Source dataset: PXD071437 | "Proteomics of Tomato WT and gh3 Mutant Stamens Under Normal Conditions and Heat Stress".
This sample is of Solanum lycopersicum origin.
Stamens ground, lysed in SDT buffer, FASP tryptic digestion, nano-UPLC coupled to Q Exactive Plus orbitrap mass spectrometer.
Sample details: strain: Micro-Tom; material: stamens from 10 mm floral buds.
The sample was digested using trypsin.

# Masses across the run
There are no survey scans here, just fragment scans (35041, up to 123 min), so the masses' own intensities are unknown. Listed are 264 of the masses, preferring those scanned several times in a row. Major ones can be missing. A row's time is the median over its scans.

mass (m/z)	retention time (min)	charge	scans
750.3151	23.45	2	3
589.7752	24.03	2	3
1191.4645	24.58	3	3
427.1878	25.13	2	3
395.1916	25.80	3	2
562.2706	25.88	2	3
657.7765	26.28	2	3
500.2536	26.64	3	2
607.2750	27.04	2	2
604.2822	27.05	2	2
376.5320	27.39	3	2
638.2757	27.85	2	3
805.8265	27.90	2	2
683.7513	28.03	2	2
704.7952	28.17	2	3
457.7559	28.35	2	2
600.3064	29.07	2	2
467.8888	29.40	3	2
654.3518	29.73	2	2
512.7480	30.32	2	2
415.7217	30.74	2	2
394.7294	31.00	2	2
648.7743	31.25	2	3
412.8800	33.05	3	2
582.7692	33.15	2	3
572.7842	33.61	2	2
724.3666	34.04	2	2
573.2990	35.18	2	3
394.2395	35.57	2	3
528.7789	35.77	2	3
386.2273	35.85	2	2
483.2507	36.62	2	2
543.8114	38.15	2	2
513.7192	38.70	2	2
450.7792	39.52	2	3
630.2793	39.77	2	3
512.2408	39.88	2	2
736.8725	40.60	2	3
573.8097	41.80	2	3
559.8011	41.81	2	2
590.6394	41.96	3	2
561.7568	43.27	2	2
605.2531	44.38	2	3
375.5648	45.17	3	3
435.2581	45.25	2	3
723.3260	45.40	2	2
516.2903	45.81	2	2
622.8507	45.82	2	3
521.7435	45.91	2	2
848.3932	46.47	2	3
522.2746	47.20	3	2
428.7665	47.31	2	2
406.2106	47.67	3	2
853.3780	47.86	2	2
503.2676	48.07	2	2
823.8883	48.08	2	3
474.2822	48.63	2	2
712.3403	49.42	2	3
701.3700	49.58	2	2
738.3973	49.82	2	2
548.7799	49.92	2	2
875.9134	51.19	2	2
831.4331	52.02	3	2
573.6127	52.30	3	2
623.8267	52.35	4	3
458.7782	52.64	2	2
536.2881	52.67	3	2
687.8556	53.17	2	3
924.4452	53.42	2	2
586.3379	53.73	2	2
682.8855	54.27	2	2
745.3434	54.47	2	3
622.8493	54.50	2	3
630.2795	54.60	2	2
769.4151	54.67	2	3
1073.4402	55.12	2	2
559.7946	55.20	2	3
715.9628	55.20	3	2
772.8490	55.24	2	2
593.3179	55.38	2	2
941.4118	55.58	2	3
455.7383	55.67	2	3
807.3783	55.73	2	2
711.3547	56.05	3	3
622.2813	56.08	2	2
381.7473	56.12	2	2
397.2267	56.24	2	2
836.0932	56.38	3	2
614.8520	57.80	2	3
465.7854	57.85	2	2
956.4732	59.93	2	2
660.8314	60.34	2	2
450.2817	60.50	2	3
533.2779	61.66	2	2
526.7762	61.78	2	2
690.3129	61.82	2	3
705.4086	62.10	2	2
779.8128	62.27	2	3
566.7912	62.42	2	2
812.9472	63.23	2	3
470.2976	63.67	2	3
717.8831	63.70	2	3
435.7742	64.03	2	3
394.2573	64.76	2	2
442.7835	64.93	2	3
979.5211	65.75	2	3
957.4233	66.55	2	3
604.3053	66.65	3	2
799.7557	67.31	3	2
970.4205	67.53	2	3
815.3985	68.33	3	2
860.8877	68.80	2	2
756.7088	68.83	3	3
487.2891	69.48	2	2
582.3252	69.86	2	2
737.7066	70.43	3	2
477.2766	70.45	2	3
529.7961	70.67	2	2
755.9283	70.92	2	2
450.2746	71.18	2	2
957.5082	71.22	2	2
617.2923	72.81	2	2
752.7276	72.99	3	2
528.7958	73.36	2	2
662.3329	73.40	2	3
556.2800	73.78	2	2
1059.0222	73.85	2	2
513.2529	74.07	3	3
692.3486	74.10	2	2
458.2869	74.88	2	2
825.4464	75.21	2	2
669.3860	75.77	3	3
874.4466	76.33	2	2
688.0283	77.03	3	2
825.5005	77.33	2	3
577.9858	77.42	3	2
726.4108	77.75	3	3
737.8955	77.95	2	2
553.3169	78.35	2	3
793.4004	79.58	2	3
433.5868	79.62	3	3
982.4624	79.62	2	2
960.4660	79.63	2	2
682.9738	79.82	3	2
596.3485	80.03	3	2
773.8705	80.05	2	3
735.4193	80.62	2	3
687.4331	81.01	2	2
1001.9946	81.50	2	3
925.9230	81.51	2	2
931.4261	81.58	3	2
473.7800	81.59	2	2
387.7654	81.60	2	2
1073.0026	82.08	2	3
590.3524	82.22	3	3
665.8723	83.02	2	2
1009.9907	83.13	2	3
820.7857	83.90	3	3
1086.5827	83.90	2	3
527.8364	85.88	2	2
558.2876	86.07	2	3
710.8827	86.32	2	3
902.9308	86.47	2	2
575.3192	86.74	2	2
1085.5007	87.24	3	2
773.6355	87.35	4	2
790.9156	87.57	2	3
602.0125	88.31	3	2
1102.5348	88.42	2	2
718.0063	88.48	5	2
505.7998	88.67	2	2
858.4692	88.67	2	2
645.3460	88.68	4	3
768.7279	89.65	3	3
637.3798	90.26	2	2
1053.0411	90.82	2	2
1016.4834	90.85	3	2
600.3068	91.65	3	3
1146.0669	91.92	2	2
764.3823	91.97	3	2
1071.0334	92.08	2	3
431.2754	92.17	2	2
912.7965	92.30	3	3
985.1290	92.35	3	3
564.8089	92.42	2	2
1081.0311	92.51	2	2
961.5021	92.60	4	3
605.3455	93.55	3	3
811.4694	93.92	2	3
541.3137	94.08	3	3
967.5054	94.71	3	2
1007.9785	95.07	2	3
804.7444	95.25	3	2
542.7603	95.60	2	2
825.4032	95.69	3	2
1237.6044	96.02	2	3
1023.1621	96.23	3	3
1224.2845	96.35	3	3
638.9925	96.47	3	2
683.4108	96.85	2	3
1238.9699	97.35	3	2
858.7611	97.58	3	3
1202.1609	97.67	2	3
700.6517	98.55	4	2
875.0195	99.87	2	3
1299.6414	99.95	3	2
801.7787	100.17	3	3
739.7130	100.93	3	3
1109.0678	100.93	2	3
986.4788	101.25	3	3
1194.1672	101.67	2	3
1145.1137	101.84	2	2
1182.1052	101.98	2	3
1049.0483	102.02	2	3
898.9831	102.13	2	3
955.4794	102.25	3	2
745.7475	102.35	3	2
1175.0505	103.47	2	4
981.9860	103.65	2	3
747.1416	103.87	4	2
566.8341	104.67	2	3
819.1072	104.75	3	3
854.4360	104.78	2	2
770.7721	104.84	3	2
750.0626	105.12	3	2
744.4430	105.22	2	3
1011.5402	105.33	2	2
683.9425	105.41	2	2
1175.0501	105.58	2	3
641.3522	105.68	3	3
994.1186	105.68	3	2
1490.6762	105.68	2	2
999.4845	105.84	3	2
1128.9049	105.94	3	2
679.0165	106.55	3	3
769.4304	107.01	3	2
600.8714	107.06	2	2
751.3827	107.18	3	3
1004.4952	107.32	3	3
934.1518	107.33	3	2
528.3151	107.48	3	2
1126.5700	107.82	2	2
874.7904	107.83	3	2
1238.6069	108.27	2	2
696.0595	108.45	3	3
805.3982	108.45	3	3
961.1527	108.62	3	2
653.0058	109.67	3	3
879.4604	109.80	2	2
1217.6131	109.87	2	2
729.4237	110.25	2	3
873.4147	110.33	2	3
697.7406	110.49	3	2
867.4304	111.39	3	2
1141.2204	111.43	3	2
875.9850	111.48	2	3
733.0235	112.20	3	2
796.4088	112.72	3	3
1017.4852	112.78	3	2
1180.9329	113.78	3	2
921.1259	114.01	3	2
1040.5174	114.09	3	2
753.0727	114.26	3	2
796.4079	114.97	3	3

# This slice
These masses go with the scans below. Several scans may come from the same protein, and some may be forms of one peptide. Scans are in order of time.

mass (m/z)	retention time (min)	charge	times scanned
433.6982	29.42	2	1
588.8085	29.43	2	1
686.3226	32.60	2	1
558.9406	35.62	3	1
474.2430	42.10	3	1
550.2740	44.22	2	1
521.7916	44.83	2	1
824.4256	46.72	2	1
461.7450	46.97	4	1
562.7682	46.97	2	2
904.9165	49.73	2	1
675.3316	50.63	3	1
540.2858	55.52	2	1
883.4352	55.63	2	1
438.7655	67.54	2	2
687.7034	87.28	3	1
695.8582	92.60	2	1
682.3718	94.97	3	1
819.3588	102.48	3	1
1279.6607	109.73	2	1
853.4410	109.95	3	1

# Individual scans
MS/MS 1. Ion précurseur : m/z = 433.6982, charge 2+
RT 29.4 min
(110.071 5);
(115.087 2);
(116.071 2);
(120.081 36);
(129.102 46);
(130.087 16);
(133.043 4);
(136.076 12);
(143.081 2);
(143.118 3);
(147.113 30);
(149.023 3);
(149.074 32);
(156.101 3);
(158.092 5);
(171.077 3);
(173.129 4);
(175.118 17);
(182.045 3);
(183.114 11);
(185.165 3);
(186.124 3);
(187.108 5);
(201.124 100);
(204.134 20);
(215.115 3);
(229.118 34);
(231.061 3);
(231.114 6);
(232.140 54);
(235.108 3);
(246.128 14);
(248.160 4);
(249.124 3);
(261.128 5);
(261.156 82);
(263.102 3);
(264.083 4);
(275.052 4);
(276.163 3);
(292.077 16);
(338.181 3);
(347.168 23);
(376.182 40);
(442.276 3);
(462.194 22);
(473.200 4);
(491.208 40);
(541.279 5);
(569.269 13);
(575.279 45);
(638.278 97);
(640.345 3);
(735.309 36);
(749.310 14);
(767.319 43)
Peptide call: VEFDDGGK (prob. 99%)
Protein: Guanosine nucleotide diphosphate dissociation inhibitor (GDI1, A5CKE3)
Annotated peaks:
mz,ion
120.081,Imm-F
129.102,y1-H2O
130.087,y1-NH3
147.113,y1
186.124,y2-H2O
187.108,y2-NH3
201.124,a2
204.134,y2
229.118,b2
231.061,internal DD
235.108,internal FD-CO
261.156,y3
263.102,internal FD
376.182,b3
473.200,b4-H2O
491.208,b4
638.278,y6
749.310,y7-H2O
767.319,y7

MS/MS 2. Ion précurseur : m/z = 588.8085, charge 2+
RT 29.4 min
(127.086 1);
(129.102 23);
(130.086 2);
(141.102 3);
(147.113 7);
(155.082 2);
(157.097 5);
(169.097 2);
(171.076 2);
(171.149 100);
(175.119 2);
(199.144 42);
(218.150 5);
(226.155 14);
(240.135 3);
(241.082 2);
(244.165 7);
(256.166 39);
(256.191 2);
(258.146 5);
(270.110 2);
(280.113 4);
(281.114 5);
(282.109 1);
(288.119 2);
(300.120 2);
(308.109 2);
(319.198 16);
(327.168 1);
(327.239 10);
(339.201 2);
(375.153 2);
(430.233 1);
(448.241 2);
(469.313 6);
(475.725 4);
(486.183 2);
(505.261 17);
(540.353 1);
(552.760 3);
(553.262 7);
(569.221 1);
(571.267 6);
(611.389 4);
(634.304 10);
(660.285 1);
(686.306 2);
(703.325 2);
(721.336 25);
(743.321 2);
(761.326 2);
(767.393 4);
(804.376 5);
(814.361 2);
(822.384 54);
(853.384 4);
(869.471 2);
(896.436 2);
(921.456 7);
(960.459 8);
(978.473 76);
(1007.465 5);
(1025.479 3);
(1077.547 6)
Peptide call: VVGVTSEGETAK (prob. 99%)
Protein: Guanosine nucleotide diphosphate dissociation inhibitor (GDI1, A5CKE3)
Annotated peaks:
mz,ion
129.102,y1-H2O
130.086,y1-NH3
147.113,y1
157.097,internal VG
171.149,a2
199.144,b2
218.150,y2
256.166,b3
270.110,internal GET-H2O
288.119,internal GET
319.198,y3
375.153,internal TSEG
430.233,y4-H2O
448.241,y4
505.261,y5
634.304,y6
703.325,y7-H2O
721.336,y7
804.376,y8-H2O
822.384,y8
921.456,y9
960.459,y10-H2O
978.473,y10
1077.547,y11
Likely interfering peptide: KEEPSPVEEEAAPKPK (3+, m/z 588.97): y2 244.165, b2 258.146, y4 469.313, y5 540.353, y6 611.389, b7 767.393, y8 869.471, b8 896.436, b9 1025.479

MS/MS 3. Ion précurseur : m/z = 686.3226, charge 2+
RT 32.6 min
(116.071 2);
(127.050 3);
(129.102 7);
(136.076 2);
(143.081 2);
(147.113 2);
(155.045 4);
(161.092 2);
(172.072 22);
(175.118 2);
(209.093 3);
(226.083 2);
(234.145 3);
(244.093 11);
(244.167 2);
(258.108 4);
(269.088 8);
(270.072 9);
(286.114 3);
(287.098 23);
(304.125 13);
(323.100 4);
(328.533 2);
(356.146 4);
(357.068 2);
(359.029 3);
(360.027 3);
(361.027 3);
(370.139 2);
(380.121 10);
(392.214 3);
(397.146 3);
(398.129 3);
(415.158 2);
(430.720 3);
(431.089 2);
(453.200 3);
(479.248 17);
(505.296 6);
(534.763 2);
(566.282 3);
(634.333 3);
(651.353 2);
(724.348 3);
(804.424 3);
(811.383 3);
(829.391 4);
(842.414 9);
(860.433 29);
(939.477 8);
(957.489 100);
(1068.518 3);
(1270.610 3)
Peptide call: GNDQPPEELGTSK (prob. 99%)
Protein: Guanosine nucleotide diphosphate dissociation inhibitor (GDI1, A5CKE3)
Annotated peaks:
mz,ion
129.102,y1-H2O
147.113,y1
155.045,b2-NH3
172.072,b2
234.145,y2
244.093,internal DQ
269.088,b3-H2O
270.072,b3-NH3
287.098,b3
356.146,internal PEE
392.214,y4
397.146,b4-H2O
398.129,b4-NH3
415.158,b4
430.720,y8++
453.200,internal PPEE
479.248,y9++
505.296,y5
534.763,y10-NH3++
566.282,internal PPEEL
860.433,y8
939.477,y9-H2O
957.489,y9
1068.518,y10-NH3

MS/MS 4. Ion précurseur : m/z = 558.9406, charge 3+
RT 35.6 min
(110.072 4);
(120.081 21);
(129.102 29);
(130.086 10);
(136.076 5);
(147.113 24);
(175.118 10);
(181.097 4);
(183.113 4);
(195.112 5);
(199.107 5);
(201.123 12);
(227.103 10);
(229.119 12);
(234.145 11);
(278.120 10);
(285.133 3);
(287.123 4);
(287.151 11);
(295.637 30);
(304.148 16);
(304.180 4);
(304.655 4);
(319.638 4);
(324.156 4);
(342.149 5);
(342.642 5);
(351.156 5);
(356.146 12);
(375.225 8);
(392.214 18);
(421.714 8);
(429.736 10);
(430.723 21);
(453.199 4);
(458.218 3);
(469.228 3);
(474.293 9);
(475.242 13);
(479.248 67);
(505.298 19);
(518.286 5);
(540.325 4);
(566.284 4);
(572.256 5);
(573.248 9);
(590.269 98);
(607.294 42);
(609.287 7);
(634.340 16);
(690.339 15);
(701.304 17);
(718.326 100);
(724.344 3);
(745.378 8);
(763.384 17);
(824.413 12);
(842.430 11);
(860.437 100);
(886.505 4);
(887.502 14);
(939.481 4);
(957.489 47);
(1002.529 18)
Relative to scan 3, the neutral mass is about 303.17 Da heavier. Recurring here: that scan's y1, y2, y4, y5, y8, y8++, y9 and y9++. Shifted by that mass: scan 3's b2 to 475.242 (b4 here), b3 to 590.269 (b5 here), b4 to 718.326 (b6 here).
Peptide call: FRGNDQPPEELGTSK (prob. 99%)
Protein: Guanosine nucleotide diphosphate dissociation inhibitor (GDI1, A5CKE3)
Annotated peaks:
mz,ion
120.081,Imm-F
129.102,y1-H2O
130.086,y1-NH3
147.113,y1
195.112,internal PP
199.107,internal PE-CO
227.103,internal PE
229.119,b4-H2O++
234.145,y2
287.123,b5-NH3++
287.151,b2-NH3
295.637,b5++
304.180,b2
324.156,internal PPE
351.156,b6-NH3++
356.146,internal PEE
392.214,y4
421.714,y8-H2O++
430.723,y8++
453.199,internal PPEE
458.218,b4-NH3
469.228,internal PEEL
475.242,b4
479.248,y9++
505.298,y5
566.284,internal PPEEL
572.256,b5-H2O
590.269,b5
634.340,y6
701.304,b6-NH3
718.326,b6
745.378,y7-H2O
763.384,y7
842.430,y8-H2O
860.437,y8
939.481,y9-H2O
957.489,y9

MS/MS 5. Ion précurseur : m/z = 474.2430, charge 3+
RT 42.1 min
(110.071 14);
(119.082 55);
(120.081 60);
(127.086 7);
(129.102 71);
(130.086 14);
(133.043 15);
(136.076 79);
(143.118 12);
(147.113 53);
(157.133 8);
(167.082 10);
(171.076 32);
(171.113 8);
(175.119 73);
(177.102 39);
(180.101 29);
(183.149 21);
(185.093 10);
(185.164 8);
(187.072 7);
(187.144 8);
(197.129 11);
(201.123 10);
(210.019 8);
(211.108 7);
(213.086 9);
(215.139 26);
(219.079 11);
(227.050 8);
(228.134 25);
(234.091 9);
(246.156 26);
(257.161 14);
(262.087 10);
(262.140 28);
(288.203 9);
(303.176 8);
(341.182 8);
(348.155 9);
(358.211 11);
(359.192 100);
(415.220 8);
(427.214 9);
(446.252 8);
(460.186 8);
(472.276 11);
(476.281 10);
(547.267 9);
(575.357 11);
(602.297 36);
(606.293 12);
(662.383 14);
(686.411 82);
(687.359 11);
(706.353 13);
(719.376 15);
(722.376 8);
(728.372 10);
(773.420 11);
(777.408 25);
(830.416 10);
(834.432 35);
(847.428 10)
Peptide call: KVVC(cam)DPSYLPDK (prob. 99%)
Protein: Guanosine nucleotide diphosphate dissociation inhibitor (GDI1, A5CKE3)
Annotated peaks:
mz,ion
129.102,y1-H2O
130.086,y1-NH3
133.043,Imm-C(cam)
136.076,Imm-Y
147.113,y1
180.101,y3++
262.140,y2
341.182,y3-H2O
348.155,internal PSY
359.192,y3
472.276,y4
602.297,b5
722.376,y6

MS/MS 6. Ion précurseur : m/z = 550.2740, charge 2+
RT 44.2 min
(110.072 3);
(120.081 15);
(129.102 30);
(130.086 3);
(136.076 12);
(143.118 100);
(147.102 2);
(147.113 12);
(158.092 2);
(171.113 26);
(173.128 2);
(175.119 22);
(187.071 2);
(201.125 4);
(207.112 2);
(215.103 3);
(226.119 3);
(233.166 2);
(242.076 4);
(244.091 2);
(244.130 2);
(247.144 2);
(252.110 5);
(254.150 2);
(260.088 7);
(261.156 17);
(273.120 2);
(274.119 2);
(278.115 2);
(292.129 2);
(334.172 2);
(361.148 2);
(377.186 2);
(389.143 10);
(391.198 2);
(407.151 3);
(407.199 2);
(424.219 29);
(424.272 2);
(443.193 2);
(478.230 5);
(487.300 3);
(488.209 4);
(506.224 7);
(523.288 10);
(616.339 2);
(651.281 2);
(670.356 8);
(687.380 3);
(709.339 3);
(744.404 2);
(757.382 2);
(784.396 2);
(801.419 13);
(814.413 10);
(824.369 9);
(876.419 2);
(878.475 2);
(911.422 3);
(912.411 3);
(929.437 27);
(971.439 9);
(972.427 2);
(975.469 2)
Peptide call: AVDGSFVYNK (prob. 99%)
Protein: Guanosine nucleotide diphosphate dissociation inhibitor (GDI1, A5CKE3)
Annotated peaks:
mz,ion
120.081,Imm-F
129.102,y1-H2O
130.086,y1-NH3
136.076,Imm-Y
143.118,a2
147.113,y1
171.113,b2
215.103,internal VD
242.076,internal DGS-H2O
244.130,y2-NH3
247.144,internal FV
260.088,internal DGS
261.156,y2
274.119,internal GSF-H2O
278.115,internal YN
292.129,internal GSF
391.198,internal GSFV
424.219,y3
523.288,y4
670.356,y5
757.382,y6
814.413,y7
911.422,y8-H2O
912.411,y8-NH3
929.437,y8

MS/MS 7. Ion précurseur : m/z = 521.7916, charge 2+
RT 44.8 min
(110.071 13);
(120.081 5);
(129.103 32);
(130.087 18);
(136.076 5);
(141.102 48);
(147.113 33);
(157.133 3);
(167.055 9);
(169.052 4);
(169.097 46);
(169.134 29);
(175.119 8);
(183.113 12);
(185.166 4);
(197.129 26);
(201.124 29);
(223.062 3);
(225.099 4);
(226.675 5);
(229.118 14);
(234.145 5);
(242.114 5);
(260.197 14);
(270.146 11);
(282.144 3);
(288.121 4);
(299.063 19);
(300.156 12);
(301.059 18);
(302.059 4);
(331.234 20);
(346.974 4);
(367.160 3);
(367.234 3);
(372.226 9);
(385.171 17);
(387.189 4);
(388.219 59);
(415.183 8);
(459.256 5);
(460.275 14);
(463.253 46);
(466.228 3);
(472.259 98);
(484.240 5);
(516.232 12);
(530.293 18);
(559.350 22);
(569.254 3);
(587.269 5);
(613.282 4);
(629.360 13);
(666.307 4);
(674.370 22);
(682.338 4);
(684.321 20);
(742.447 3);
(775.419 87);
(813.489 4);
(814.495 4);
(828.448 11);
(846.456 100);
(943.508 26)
Peptide call: VPATDVEALK (prob. 99%)
Protein: Guanosine nucleotide diphosphate dissociation inhibitor (GDI1, A5CKE3)
Annotated peaks:
mz,ion
129.103,y1-H2O
130.087,y1-NH3
141.102,internal PA-CO
147.113,y1
169.097,internal PA
169.134,a2
197.129,b2
201.124,internal VE-CO
229.118,internal VE
260.197,y2
270.146,internal PAT
282.144,internal VEA-H2O
288.121,internal ATD
300.156,internal VEA
331.234,y3
385.171,internal PATD
387.189,internal ATDV
415.183,internal DVEA
460.275,y4
463.253,y9-H2O++
466.228,b5-H2O
472.259,y9++
484.240,b5
559.350,y5
613.282,internal PATDVE
674.370,y6
775.419,y7
828.448,y8-H2O
846.456,y8
943.508,y9

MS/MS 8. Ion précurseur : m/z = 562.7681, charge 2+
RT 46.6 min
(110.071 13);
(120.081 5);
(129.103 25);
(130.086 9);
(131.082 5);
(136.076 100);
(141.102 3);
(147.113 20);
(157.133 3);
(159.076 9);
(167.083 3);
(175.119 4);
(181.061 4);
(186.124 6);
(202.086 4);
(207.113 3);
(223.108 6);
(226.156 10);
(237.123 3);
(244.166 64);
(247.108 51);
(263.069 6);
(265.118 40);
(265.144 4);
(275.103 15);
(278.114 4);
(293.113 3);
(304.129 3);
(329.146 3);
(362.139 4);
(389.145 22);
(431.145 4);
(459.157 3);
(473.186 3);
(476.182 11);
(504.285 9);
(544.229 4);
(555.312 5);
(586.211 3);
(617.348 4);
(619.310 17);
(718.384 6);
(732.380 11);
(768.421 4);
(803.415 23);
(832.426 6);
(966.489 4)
Peptide call: EYNVDM(ox)IPK (prob. 99%)
Protein: Guanosine nucleotide diphosphate dissociation inhibitor (GDI1, A5CKE3)
Annotated peaks:
mz,ion
129.103,y1-H2O
130.086,y1-NH3
136.076,Imm-Y
147.113,y1
226.156,y2-H2O
244.166,y2
263.069,internal DM(ox)
265.118,a2
275.103,b2-H2O
278.114,internal YN
293.113,b2
329.146,internal NVD
362.139,internal VDM(ox)
389.145,b3-H2O
476.182,internal NVDM(ox)
504.285,y4
555.312,y5-CH4SO
619.310,y5
718.384,y6
768.421,y7-CH4SO
832.426,y7

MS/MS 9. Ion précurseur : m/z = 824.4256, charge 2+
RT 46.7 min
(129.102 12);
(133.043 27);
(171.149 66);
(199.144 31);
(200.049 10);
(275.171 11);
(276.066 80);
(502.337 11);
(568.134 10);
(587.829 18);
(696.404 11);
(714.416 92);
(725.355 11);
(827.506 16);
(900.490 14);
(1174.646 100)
Peptide call: VVC(cam)DPSYLPDKVQK (prob. 90%)
Protein: Guanosine nucleotide diphosphate dissociation inhibitor (GDI1, A5CKE3)
Annotated peaks:
mz,ion
129.102,y1-H2O
133.043,Imm-C(cam)
171.149,a2
199.144,b2
275.171,y2
276.066,internal C(cam)D
502.337,y4
587.829,y10++
696.404,y6-H2O
714.416,y6
725.355,y12++
827.506,y7
1174.646,y10

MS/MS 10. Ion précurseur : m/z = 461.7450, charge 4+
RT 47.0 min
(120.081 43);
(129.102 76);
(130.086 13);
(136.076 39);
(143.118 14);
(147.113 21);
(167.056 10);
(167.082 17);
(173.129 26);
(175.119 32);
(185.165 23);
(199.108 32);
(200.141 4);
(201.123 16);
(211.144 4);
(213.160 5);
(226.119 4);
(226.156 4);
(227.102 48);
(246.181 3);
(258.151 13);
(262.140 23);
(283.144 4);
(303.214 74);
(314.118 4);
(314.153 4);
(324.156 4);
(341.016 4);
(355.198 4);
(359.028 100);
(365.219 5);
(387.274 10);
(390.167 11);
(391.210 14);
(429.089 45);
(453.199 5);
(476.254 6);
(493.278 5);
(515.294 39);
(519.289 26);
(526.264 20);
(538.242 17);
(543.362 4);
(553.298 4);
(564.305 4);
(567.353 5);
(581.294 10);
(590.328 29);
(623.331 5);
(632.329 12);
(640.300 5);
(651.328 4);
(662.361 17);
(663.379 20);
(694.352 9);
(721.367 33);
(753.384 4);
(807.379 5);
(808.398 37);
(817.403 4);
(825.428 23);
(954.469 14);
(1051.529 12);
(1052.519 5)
Peptide call: IVKPEPEPEYFPDKR (prob. 99%)
Protein: Uncharacterized protein (LOC101248476, A0A3Q7G5Q7)
Annotated peaks:
mz,ion
120.081,Imm-F
136.076,Imm-Y
175.119,y1
185.165,a2
211.144,b4-NH3++
213.160,b2
258.151,y4++
303.214,y2
324.156,internal PEP
355.198,internal KPE
390.167,internal PEY
453.199,internal PEPE
515.294,y4
526.264,y8++
567.353,b5
662.361,y5
808.398,y6-NH3
825.428,y6
954.469,y7
1051.529,y8

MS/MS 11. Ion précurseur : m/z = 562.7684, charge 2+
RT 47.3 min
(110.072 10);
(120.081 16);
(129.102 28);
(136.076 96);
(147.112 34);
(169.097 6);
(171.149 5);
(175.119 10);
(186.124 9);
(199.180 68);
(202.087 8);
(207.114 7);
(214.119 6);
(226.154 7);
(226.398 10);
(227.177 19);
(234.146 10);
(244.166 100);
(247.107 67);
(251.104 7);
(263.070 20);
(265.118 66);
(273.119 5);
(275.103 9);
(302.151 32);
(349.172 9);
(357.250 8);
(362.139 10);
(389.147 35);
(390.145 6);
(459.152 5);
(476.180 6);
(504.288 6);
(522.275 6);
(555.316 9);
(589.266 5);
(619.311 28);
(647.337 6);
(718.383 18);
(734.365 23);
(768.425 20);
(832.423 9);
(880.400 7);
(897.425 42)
The same precursor as scan 8. Shared peaks include scan 8's y1, y2, y4, y5, y6 and y7.
Peptide call: EYNVDM(ox)IPK (prob. 99%)
Protein: Guanosine nucleotide diphosphate dissociation inhibitor (GDI1, A5CKE3)
Annotated peaks:
mz,ion
129.102,y1-H2O
136.076,Imm-Y
147.112,y1
186.124,internal NV-CO
214.119,internal NV
226.154,y2-H2O
244.166,y2
263.070,internal DM(ox)
265.118,a2
275.103,b2-H2O
357.250,y3
362.139,internal VDM(ox)
389.147,b3-H2O
476.180,internal NVDM(ox)
504.288,y4
555.316,y5-CH4SO
619.311,y5
718.383,y6
768.425,y7-CH4SO
832.423,y7

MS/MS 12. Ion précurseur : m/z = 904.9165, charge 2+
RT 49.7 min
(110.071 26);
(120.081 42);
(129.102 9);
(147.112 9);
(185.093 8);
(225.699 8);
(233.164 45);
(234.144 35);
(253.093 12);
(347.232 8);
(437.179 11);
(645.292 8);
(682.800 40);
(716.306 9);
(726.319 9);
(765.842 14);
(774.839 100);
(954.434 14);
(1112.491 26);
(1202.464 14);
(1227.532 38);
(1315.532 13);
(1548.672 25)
Peptide call: FIPSHDSAADNC(cam)FISK (prob. 99%)
Protein: Guanosine nucleotide diphosphate dissociation inhibitor (GDI1, A5CKE3)
Annotated peaks:
mz,ion
110.071,Imm-H
120.081,Imm-F
129.102,y1-H2O
147.112,y1
185.093,internal PS
233.164,a2
234.144,y2
253.093,internal HD
347.232,y3
437.179,internal PSHD
682.800,y12++
726.319,y13++
765.842,y14-H2O++
774.839,y14++
954.434,y8
1112.491,y10
1227.532,y11
1315.532,b12
1548.672,y14

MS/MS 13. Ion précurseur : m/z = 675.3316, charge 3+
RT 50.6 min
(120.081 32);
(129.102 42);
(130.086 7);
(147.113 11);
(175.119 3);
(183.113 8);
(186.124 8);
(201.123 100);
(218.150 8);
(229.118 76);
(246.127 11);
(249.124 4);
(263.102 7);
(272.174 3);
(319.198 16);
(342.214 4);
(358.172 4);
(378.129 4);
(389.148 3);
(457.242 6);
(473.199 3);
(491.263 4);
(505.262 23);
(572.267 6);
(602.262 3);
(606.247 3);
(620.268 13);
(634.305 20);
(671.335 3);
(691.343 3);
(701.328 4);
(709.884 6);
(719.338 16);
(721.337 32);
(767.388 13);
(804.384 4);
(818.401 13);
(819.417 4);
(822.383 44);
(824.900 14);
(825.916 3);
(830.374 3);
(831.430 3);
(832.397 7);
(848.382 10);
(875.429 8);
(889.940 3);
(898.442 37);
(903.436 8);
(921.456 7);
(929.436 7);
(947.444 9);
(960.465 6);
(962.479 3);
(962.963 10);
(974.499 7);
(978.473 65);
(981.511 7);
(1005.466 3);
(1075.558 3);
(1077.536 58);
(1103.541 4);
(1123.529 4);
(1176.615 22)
Against scan 2, this peptide measures about 847.37 Da heavier. Shared peaks include that scan's y3, y5, y6, y7, y8, y9, y10 and y11. Shifted by that mass: that scan's b3 to 1103.541 (b11 here).
Peptide call: VEFDDGGKVVGVTSEGETAK (prob. 99%)
Protein: Guanosine nucleotide diphosphate dissociation inhibitor (GDI1, A5CKE3)
Annotated peaks:
mz,ion
120.081,Imm-F
129.102,y1-H2O
130.086,y1-NH3
147.113,y1
186.124,internal GK
201.123,a2
218.150,y2
229.118,b2
263.102,internal FD
319.198,y3
342.214,internal GGKV
358.172,b3-H2O
378.129,internal FDD
473.199,b4-H2O
505.262,y5
606.247,b5
634.305,y6
709.884,y15++
721.337,y7
767.388,y16++
804.384,y8-H2O
822.383,y8
824.900,y17++
830.374,b8-H2O
848.382,b8
898.442,y18++
903.436,y9-H2O
921.456,y9
929.436,b9-H2O
947.444,b9
960.465,y10-H2O
962.963,y19++
978.473,y10
1077.536,y11
1103.541,b11
1176.615,y12

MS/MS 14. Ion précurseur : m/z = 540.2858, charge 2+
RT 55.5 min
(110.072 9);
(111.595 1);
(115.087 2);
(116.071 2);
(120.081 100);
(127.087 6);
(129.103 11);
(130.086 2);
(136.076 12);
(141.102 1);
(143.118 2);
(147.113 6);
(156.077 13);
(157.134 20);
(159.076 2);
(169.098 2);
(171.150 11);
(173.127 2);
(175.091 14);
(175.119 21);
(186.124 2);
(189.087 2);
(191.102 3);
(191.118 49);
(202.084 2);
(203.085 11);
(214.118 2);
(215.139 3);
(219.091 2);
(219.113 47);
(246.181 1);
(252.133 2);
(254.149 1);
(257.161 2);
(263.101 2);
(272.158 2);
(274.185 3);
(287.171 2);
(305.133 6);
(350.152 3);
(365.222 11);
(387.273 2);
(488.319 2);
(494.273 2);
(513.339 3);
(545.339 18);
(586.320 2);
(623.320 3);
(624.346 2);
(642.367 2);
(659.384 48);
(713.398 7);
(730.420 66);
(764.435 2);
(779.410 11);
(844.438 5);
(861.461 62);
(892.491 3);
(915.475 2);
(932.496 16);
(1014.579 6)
Peptide call: FAMANGTLVR (prob. 99%)
Protein: Guanosine nucleotide diphosphate dissociation inhibitor (GDI1, A5CKE3)
Annotated peaks:
mz,ion
120.081,Imm-F
159.076,internal GT
175.091,internal AM-CO
175.119,y1
191.118,a2
203.085,internal AM
215.139,internal TL
219.113,b2
254.149,internal GTL-H2O
257.161,y2-NH3
272.158,internal GTL
274.185,y2
350.152,b3
387.273,y3
488.319,y4
545.339,y5
659.384,y6
713.398,y7-NH3
730.420,y7
844.438,y8-NH3
861.461,y8
915.475,y9-NH3
932.496,y9

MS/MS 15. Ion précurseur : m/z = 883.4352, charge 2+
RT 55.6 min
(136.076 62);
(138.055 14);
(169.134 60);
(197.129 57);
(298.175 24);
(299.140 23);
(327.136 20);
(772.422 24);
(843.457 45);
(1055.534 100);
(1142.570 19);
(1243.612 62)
Peptide call: YYPVTSPDAPDVSQVK (prob. 90%)
Protein: Uncharacterized protein (LOC101248476, A0A3Q7G5Q7)
Annotated peaks:
mz,ion
136.076,Imm-Y
169.134,internal PV-CO
197.129,internal PV
298.175,internal PVT
299.140,a2
327.136,b2
772.422,y7
843.457,y8
1055.534,y10
1142.570,y11
1243.612,y12

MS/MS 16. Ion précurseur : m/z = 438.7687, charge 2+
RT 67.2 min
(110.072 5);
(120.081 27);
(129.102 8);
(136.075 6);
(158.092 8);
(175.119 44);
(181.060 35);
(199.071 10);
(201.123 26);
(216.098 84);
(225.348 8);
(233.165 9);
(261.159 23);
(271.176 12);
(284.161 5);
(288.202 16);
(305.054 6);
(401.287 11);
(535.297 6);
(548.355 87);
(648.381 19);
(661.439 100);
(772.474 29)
Peptide call: SQIFILR (prob. 99%)
Protein: Uncharacterized protein (LOC101248476, A0A3Q7G5Q7)
Annotated peaks:
mz,ion
120.081,Imm-F
158.092,y1-NH3
175.119,y1
199.071,b2-NH3
216.098,b2
233.165,internal IF-CO
261.159,internal IF
271.176,y2-NH3
288.202,y2
401.287,y3
548.355,y4
661.439,y5
772.474,y6-NH3

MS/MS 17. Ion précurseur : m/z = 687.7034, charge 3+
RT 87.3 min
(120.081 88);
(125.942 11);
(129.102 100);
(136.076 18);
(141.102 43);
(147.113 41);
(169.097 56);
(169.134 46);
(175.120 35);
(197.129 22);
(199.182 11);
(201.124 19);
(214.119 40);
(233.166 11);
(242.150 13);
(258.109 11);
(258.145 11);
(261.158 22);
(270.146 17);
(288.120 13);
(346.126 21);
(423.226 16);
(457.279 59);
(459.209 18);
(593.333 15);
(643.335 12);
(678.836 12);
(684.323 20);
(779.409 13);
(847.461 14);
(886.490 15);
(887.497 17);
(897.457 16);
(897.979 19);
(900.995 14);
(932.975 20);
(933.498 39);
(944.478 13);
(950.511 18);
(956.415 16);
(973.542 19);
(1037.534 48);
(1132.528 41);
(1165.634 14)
Peptide call: VPATDVEALKSPLM(ox)GLFEK (prob. 90%)
Protein: Guanosine nucleotide diphosphate dissociation inhibitor (GDI1, A5CKE3)
Annotated peaks:
mz,ion
120.081,Imm-F
129.102,y1-H2O
147.113,y1
169.134,a2
197.129,b2
258.145,y2-H2O
270.146,internal PAT
288.120,internal ATD
423.226,y3
593.333,y5
950.511,y8
973.542,y9-CH4SO
1037.534,y9
1165.634,y10

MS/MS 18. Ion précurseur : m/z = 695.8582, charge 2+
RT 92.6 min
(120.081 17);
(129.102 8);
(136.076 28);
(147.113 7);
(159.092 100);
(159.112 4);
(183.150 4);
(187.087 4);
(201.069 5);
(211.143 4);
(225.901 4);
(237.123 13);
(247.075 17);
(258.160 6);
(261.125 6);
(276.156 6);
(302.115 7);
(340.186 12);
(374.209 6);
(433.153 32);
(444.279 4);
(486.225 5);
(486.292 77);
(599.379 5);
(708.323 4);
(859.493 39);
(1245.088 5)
Peptide call: MDWVPYIPLEK (prob. 99%)
Protein: Uncharacterized protein (LOC101248476, A0A3Q7G5Q7)
Annotated peaks:
mz,ion
129.102,y1-H2O
136.076,Imm-Y
147.113,y1
159.092,Imm-W
183.150,internal IP-CO
211.143,internal IP
247.075,b2
261.125,internal PY
276.156,y2
302.115,internal DW
340.186,internal PLE
374.209,internal PYI
433.153,b3
486.292,y4
599.379,y5
859.493,y7

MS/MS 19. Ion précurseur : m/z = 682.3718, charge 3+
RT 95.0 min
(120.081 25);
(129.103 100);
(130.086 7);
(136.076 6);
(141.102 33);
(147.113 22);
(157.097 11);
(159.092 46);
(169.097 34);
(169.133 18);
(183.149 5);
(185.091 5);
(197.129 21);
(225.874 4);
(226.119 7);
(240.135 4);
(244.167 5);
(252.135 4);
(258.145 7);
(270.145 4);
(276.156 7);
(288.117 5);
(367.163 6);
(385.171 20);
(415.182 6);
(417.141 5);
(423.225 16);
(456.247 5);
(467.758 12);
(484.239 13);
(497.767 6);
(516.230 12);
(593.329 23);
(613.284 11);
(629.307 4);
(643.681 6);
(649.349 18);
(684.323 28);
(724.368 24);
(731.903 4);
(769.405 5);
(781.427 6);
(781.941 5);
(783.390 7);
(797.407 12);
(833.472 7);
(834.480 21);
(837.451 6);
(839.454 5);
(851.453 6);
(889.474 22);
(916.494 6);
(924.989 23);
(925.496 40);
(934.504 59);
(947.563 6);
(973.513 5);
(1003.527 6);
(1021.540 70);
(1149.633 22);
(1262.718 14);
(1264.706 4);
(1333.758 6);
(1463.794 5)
Against scan 17, this peptide measures about 15.99 Da lighter. The peaks in common include scan 17's b2, y1, y3 and y5. Moved by the same mass: that scan's y8 to 934.504, y9 to 1021.540, y10 to 1149.633.
Peptide call: VPATDVEALKSPLMGLFEK (prob. 99%)
Protein: Guanosine nucleotide diphosphate dissociation inhibitor (GDI1, A5CKE3)
Annotated peaks:
mz,ion
120.081,Imm-F
129.103,y1-H2O
130.086,y1-NH3
141.102,internal PA-CO
147.113,y1
157.097,internal SP-CO
169.097,internal PA
169.133,a2
185.091,internal SP
197.129,b2
252.135,internal PAT-H2O
258.145,y2-H2O
270.145,internal PAT
276.156,y2
288.117,internal ATD
385.171,internal PATD
415.182,internal DVEA
423.225,y3
456.247,a5
467.758,y8++
484.239,b5
593.329,y5
613.284,internal PATDVE
649.349,y18+++
724.368,y6
731.903,y13++
781.427,y14++
783.390,b8
837.451,y7
889.474,y16++
916.494,y8-H2O
924.989,y17++
925.496,y17++ isotope
934.504,y8
973.513,y18++
1003.527,y9-H2O
1021.540,y9
1149.633,y10
1262.718,y11
1333.758,y12

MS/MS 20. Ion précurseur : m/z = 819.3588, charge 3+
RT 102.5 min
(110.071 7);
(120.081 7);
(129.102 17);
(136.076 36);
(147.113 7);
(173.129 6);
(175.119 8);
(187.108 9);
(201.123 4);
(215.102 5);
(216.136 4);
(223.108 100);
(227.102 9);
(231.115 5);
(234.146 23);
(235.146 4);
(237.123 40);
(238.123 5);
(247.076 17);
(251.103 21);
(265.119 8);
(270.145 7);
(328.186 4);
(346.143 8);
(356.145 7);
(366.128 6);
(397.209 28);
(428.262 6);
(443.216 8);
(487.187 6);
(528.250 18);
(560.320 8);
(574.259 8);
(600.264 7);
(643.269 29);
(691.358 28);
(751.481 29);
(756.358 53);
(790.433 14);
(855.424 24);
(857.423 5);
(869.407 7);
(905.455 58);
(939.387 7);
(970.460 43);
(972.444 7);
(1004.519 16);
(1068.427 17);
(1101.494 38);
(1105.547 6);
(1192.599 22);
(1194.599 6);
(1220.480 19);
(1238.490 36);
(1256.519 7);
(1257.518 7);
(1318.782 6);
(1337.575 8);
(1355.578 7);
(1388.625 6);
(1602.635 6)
Peptide call: SYDSTTHFESTVMDVLDMYSK (prob. 99%)
Protein: Guanosine nucleotide diphosphate dissociation inhibitor (GDI1, A5CKE3)
Annotated peaks:
mz,ion
110.071,Imm-H
120.081,Imm-F
129.102,y1-H2O
136.076,Imm-Y
147.113,y1
173.129,internal TV-CO
187.108,internal DV-CO
201.123,internal TV
215.102,internal DV
216.136,y2-H2O
223.108,a2
231.115,internal VM
234.146,y2
247.076,internal MD
251.103,b2
328.186,internal DVL
346.143,internal VMD
366.128,b3
397.209,y3
443.216,internal DVLD
528.250,y4
643.269,y5
756.358,y6
855.424,y7
939.387,b8
970.460,y8
1068.427,b9
1101.494,y9
1238.490,b11-H2O
1256.519,b11
1257.518,b11 isotope
1337.575,b12-H2O
1355.578,b12
1388.625,y12

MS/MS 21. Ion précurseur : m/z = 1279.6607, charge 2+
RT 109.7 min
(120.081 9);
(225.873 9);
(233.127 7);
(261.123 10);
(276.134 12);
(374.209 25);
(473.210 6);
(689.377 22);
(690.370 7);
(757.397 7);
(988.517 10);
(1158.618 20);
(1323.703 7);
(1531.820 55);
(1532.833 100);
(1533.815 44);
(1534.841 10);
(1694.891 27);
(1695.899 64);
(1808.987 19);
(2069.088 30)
Peptide call: FQAGSPYIYPLYGLGELPQAFAR (prob. 90%)
Protein: Guanosine nucleotide diphosphate dissociation inhibitor (GDI1, A5CKE3)
Annotated peaks:
mz,ion
120.081,Imm-F
276.134,b2
374.209,internal PYI
473.210,b5-H2O
689.377,y6
757.397,y14-H2O++
988.517,y9
1158.618,y11
1531.820,y14
1532.833,y14 isotope
1694.891,y15

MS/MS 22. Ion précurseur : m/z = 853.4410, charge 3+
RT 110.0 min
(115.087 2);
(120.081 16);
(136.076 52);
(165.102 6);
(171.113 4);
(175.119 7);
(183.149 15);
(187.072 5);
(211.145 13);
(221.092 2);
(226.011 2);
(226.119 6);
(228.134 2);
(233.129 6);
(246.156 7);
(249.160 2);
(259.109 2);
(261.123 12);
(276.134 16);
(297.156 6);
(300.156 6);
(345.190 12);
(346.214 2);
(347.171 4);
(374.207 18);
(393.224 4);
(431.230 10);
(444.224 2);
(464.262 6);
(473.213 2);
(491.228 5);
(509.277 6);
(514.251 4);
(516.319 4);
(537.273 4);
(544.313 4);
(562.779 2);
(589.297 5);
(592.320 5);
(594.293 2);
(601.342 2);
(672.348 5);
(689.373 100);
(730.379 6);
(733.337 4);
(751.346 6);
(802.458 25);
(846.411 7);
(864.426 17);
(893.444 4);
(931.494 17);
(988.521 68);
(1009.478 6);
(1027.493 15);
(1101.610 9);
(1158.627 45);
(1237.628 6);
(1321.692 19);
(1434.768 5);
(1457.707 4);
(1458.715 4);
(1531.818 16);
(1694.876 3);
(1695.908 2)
Same neutral mass as scan 21, at another charge and at about the same time. Recurring here: that scan's b2, y6, y9, y11 and y14.
Peptide call: FQAGSPYIYPLYGLGELPQAFAR (prob. 99%)
Protein: Guanosine nucleotide diphosphate dissociation inhibitor (GDI1, A5CKE3)
Annotated peaks:
mz,ion
120.081,Imm-F
136.076,Imm-Y
171.113,internal GL
175.119,y1
183.149,internal PL-CO
187.072,internal GE
211.145,internal PL
221.092,internal YG
226.119,internal PQ
228.134,internal GLG
233.129,internal PY-CO
246.156,y2
259.109,b2-NH3
261.123,internal PY
276.134,b2
297.156,internal PQA
300.156,internal LGE
345.190,y6++
347.171,b3
374.207,internal PYI
393.224,y3
431.230,internal PLYG
444.224,internal PQAF
464.262,y4
473.213,b5-H2O
491.228,b5
537.273,internal PYIY
544.313,internal PLYGL
592.320,y5
672.348,y6-NH3
689.373,y6
733.337,b7-H2O
751.346,b7
802.458,y7
846.411,b8-H2O
864.426,b8
931.494,y8
988.521,y9
1009.478,b9-H2O
1027.493,b9
1101.610,y10
1158.627,y11
1237.628,b11
1321.692,y12
1434.768,y13
1457.707,b13
1458.715,b13 isotope
1531.818,y14

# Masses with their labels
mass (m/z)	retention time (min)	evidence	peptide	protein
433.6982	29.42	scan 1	VEFDDGGK	GDI1
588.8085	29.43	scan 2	VVGVTSEGETAK	GDI1
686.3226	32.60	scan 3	GNDQPPEELGTSK	GDI1
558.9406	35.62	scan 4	FRGNDQPPEELGTSK	GDI1
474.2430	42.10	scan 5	KVVC(cam)DPSYLPDK	GDI1
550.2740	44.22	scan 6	AVDGSFVYNK	GDI1
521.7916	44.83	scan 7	VPATDVEALK	GDI1
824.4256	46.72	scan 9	VVC(cam)DPSYLPDKVQK	GDI1
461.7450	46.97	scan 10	IVKPEPEPEYFPDKR	Uncharacterized protein (A0A3Q7G5Q7)
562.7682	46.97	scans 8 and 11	EYNVDM(ox)IPK	GDI1
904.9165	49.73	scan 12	FIPSHDSAADNC(cam)FISK	GDI1
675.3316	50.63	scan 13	VEFDDGGKVVGVTSEGETAK	GDI1
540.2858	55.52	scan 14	FAMANGTLVR	GDI1
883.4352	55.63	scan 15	YYPVTSPDAPDVSQVK	Uncharacterized protein (A0A3Q7G5Q7)
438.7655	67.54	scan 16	SQIFILR	Uncharacterized protein (A0A3Q7G5Q7)
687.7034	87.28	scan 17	VPATDVEALKSPLM(ox)GLFEK	GDI1
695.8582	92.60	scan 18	MDWVPYIPLEK	Uncharacterized protein (A0A3Q7G5Q7)
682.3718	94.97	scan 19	VPATDVEALKSPLMGLFEK	GDI1
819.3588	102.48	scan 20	SYDSTTHFESTVMDVLDMYSK	GDI1
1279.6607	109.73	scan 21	FQAGSPYIYPLYGLGELPQAFAR	GDI1
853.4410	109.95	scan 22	FQAGSPYIYPLYGLGELPQAFAR	GDI1

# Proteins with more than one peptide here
- Scans 1, 2, 3, 4, 5, 6, 7, 8, 9, 11, 12, 13, 14, 17, 19, 20, 21 and 22: 15 peptides of Guanosine nucleotide diphosphate dissociation inhibitor (GDI1, A5CKE3). These scans cover residues 55-88, 103-112, 118-136, 218-240, 258-277, 280-294 and 388-424 of its 445 residues.
- Scans 10, 15, 16 and 18: 4 peptides of Uncharacterized protein (LOC101248476, A0A3Q7G5Q7). These scans cover residues 77-91, 196-206, 216-222 and 350-365 of its 380 residues.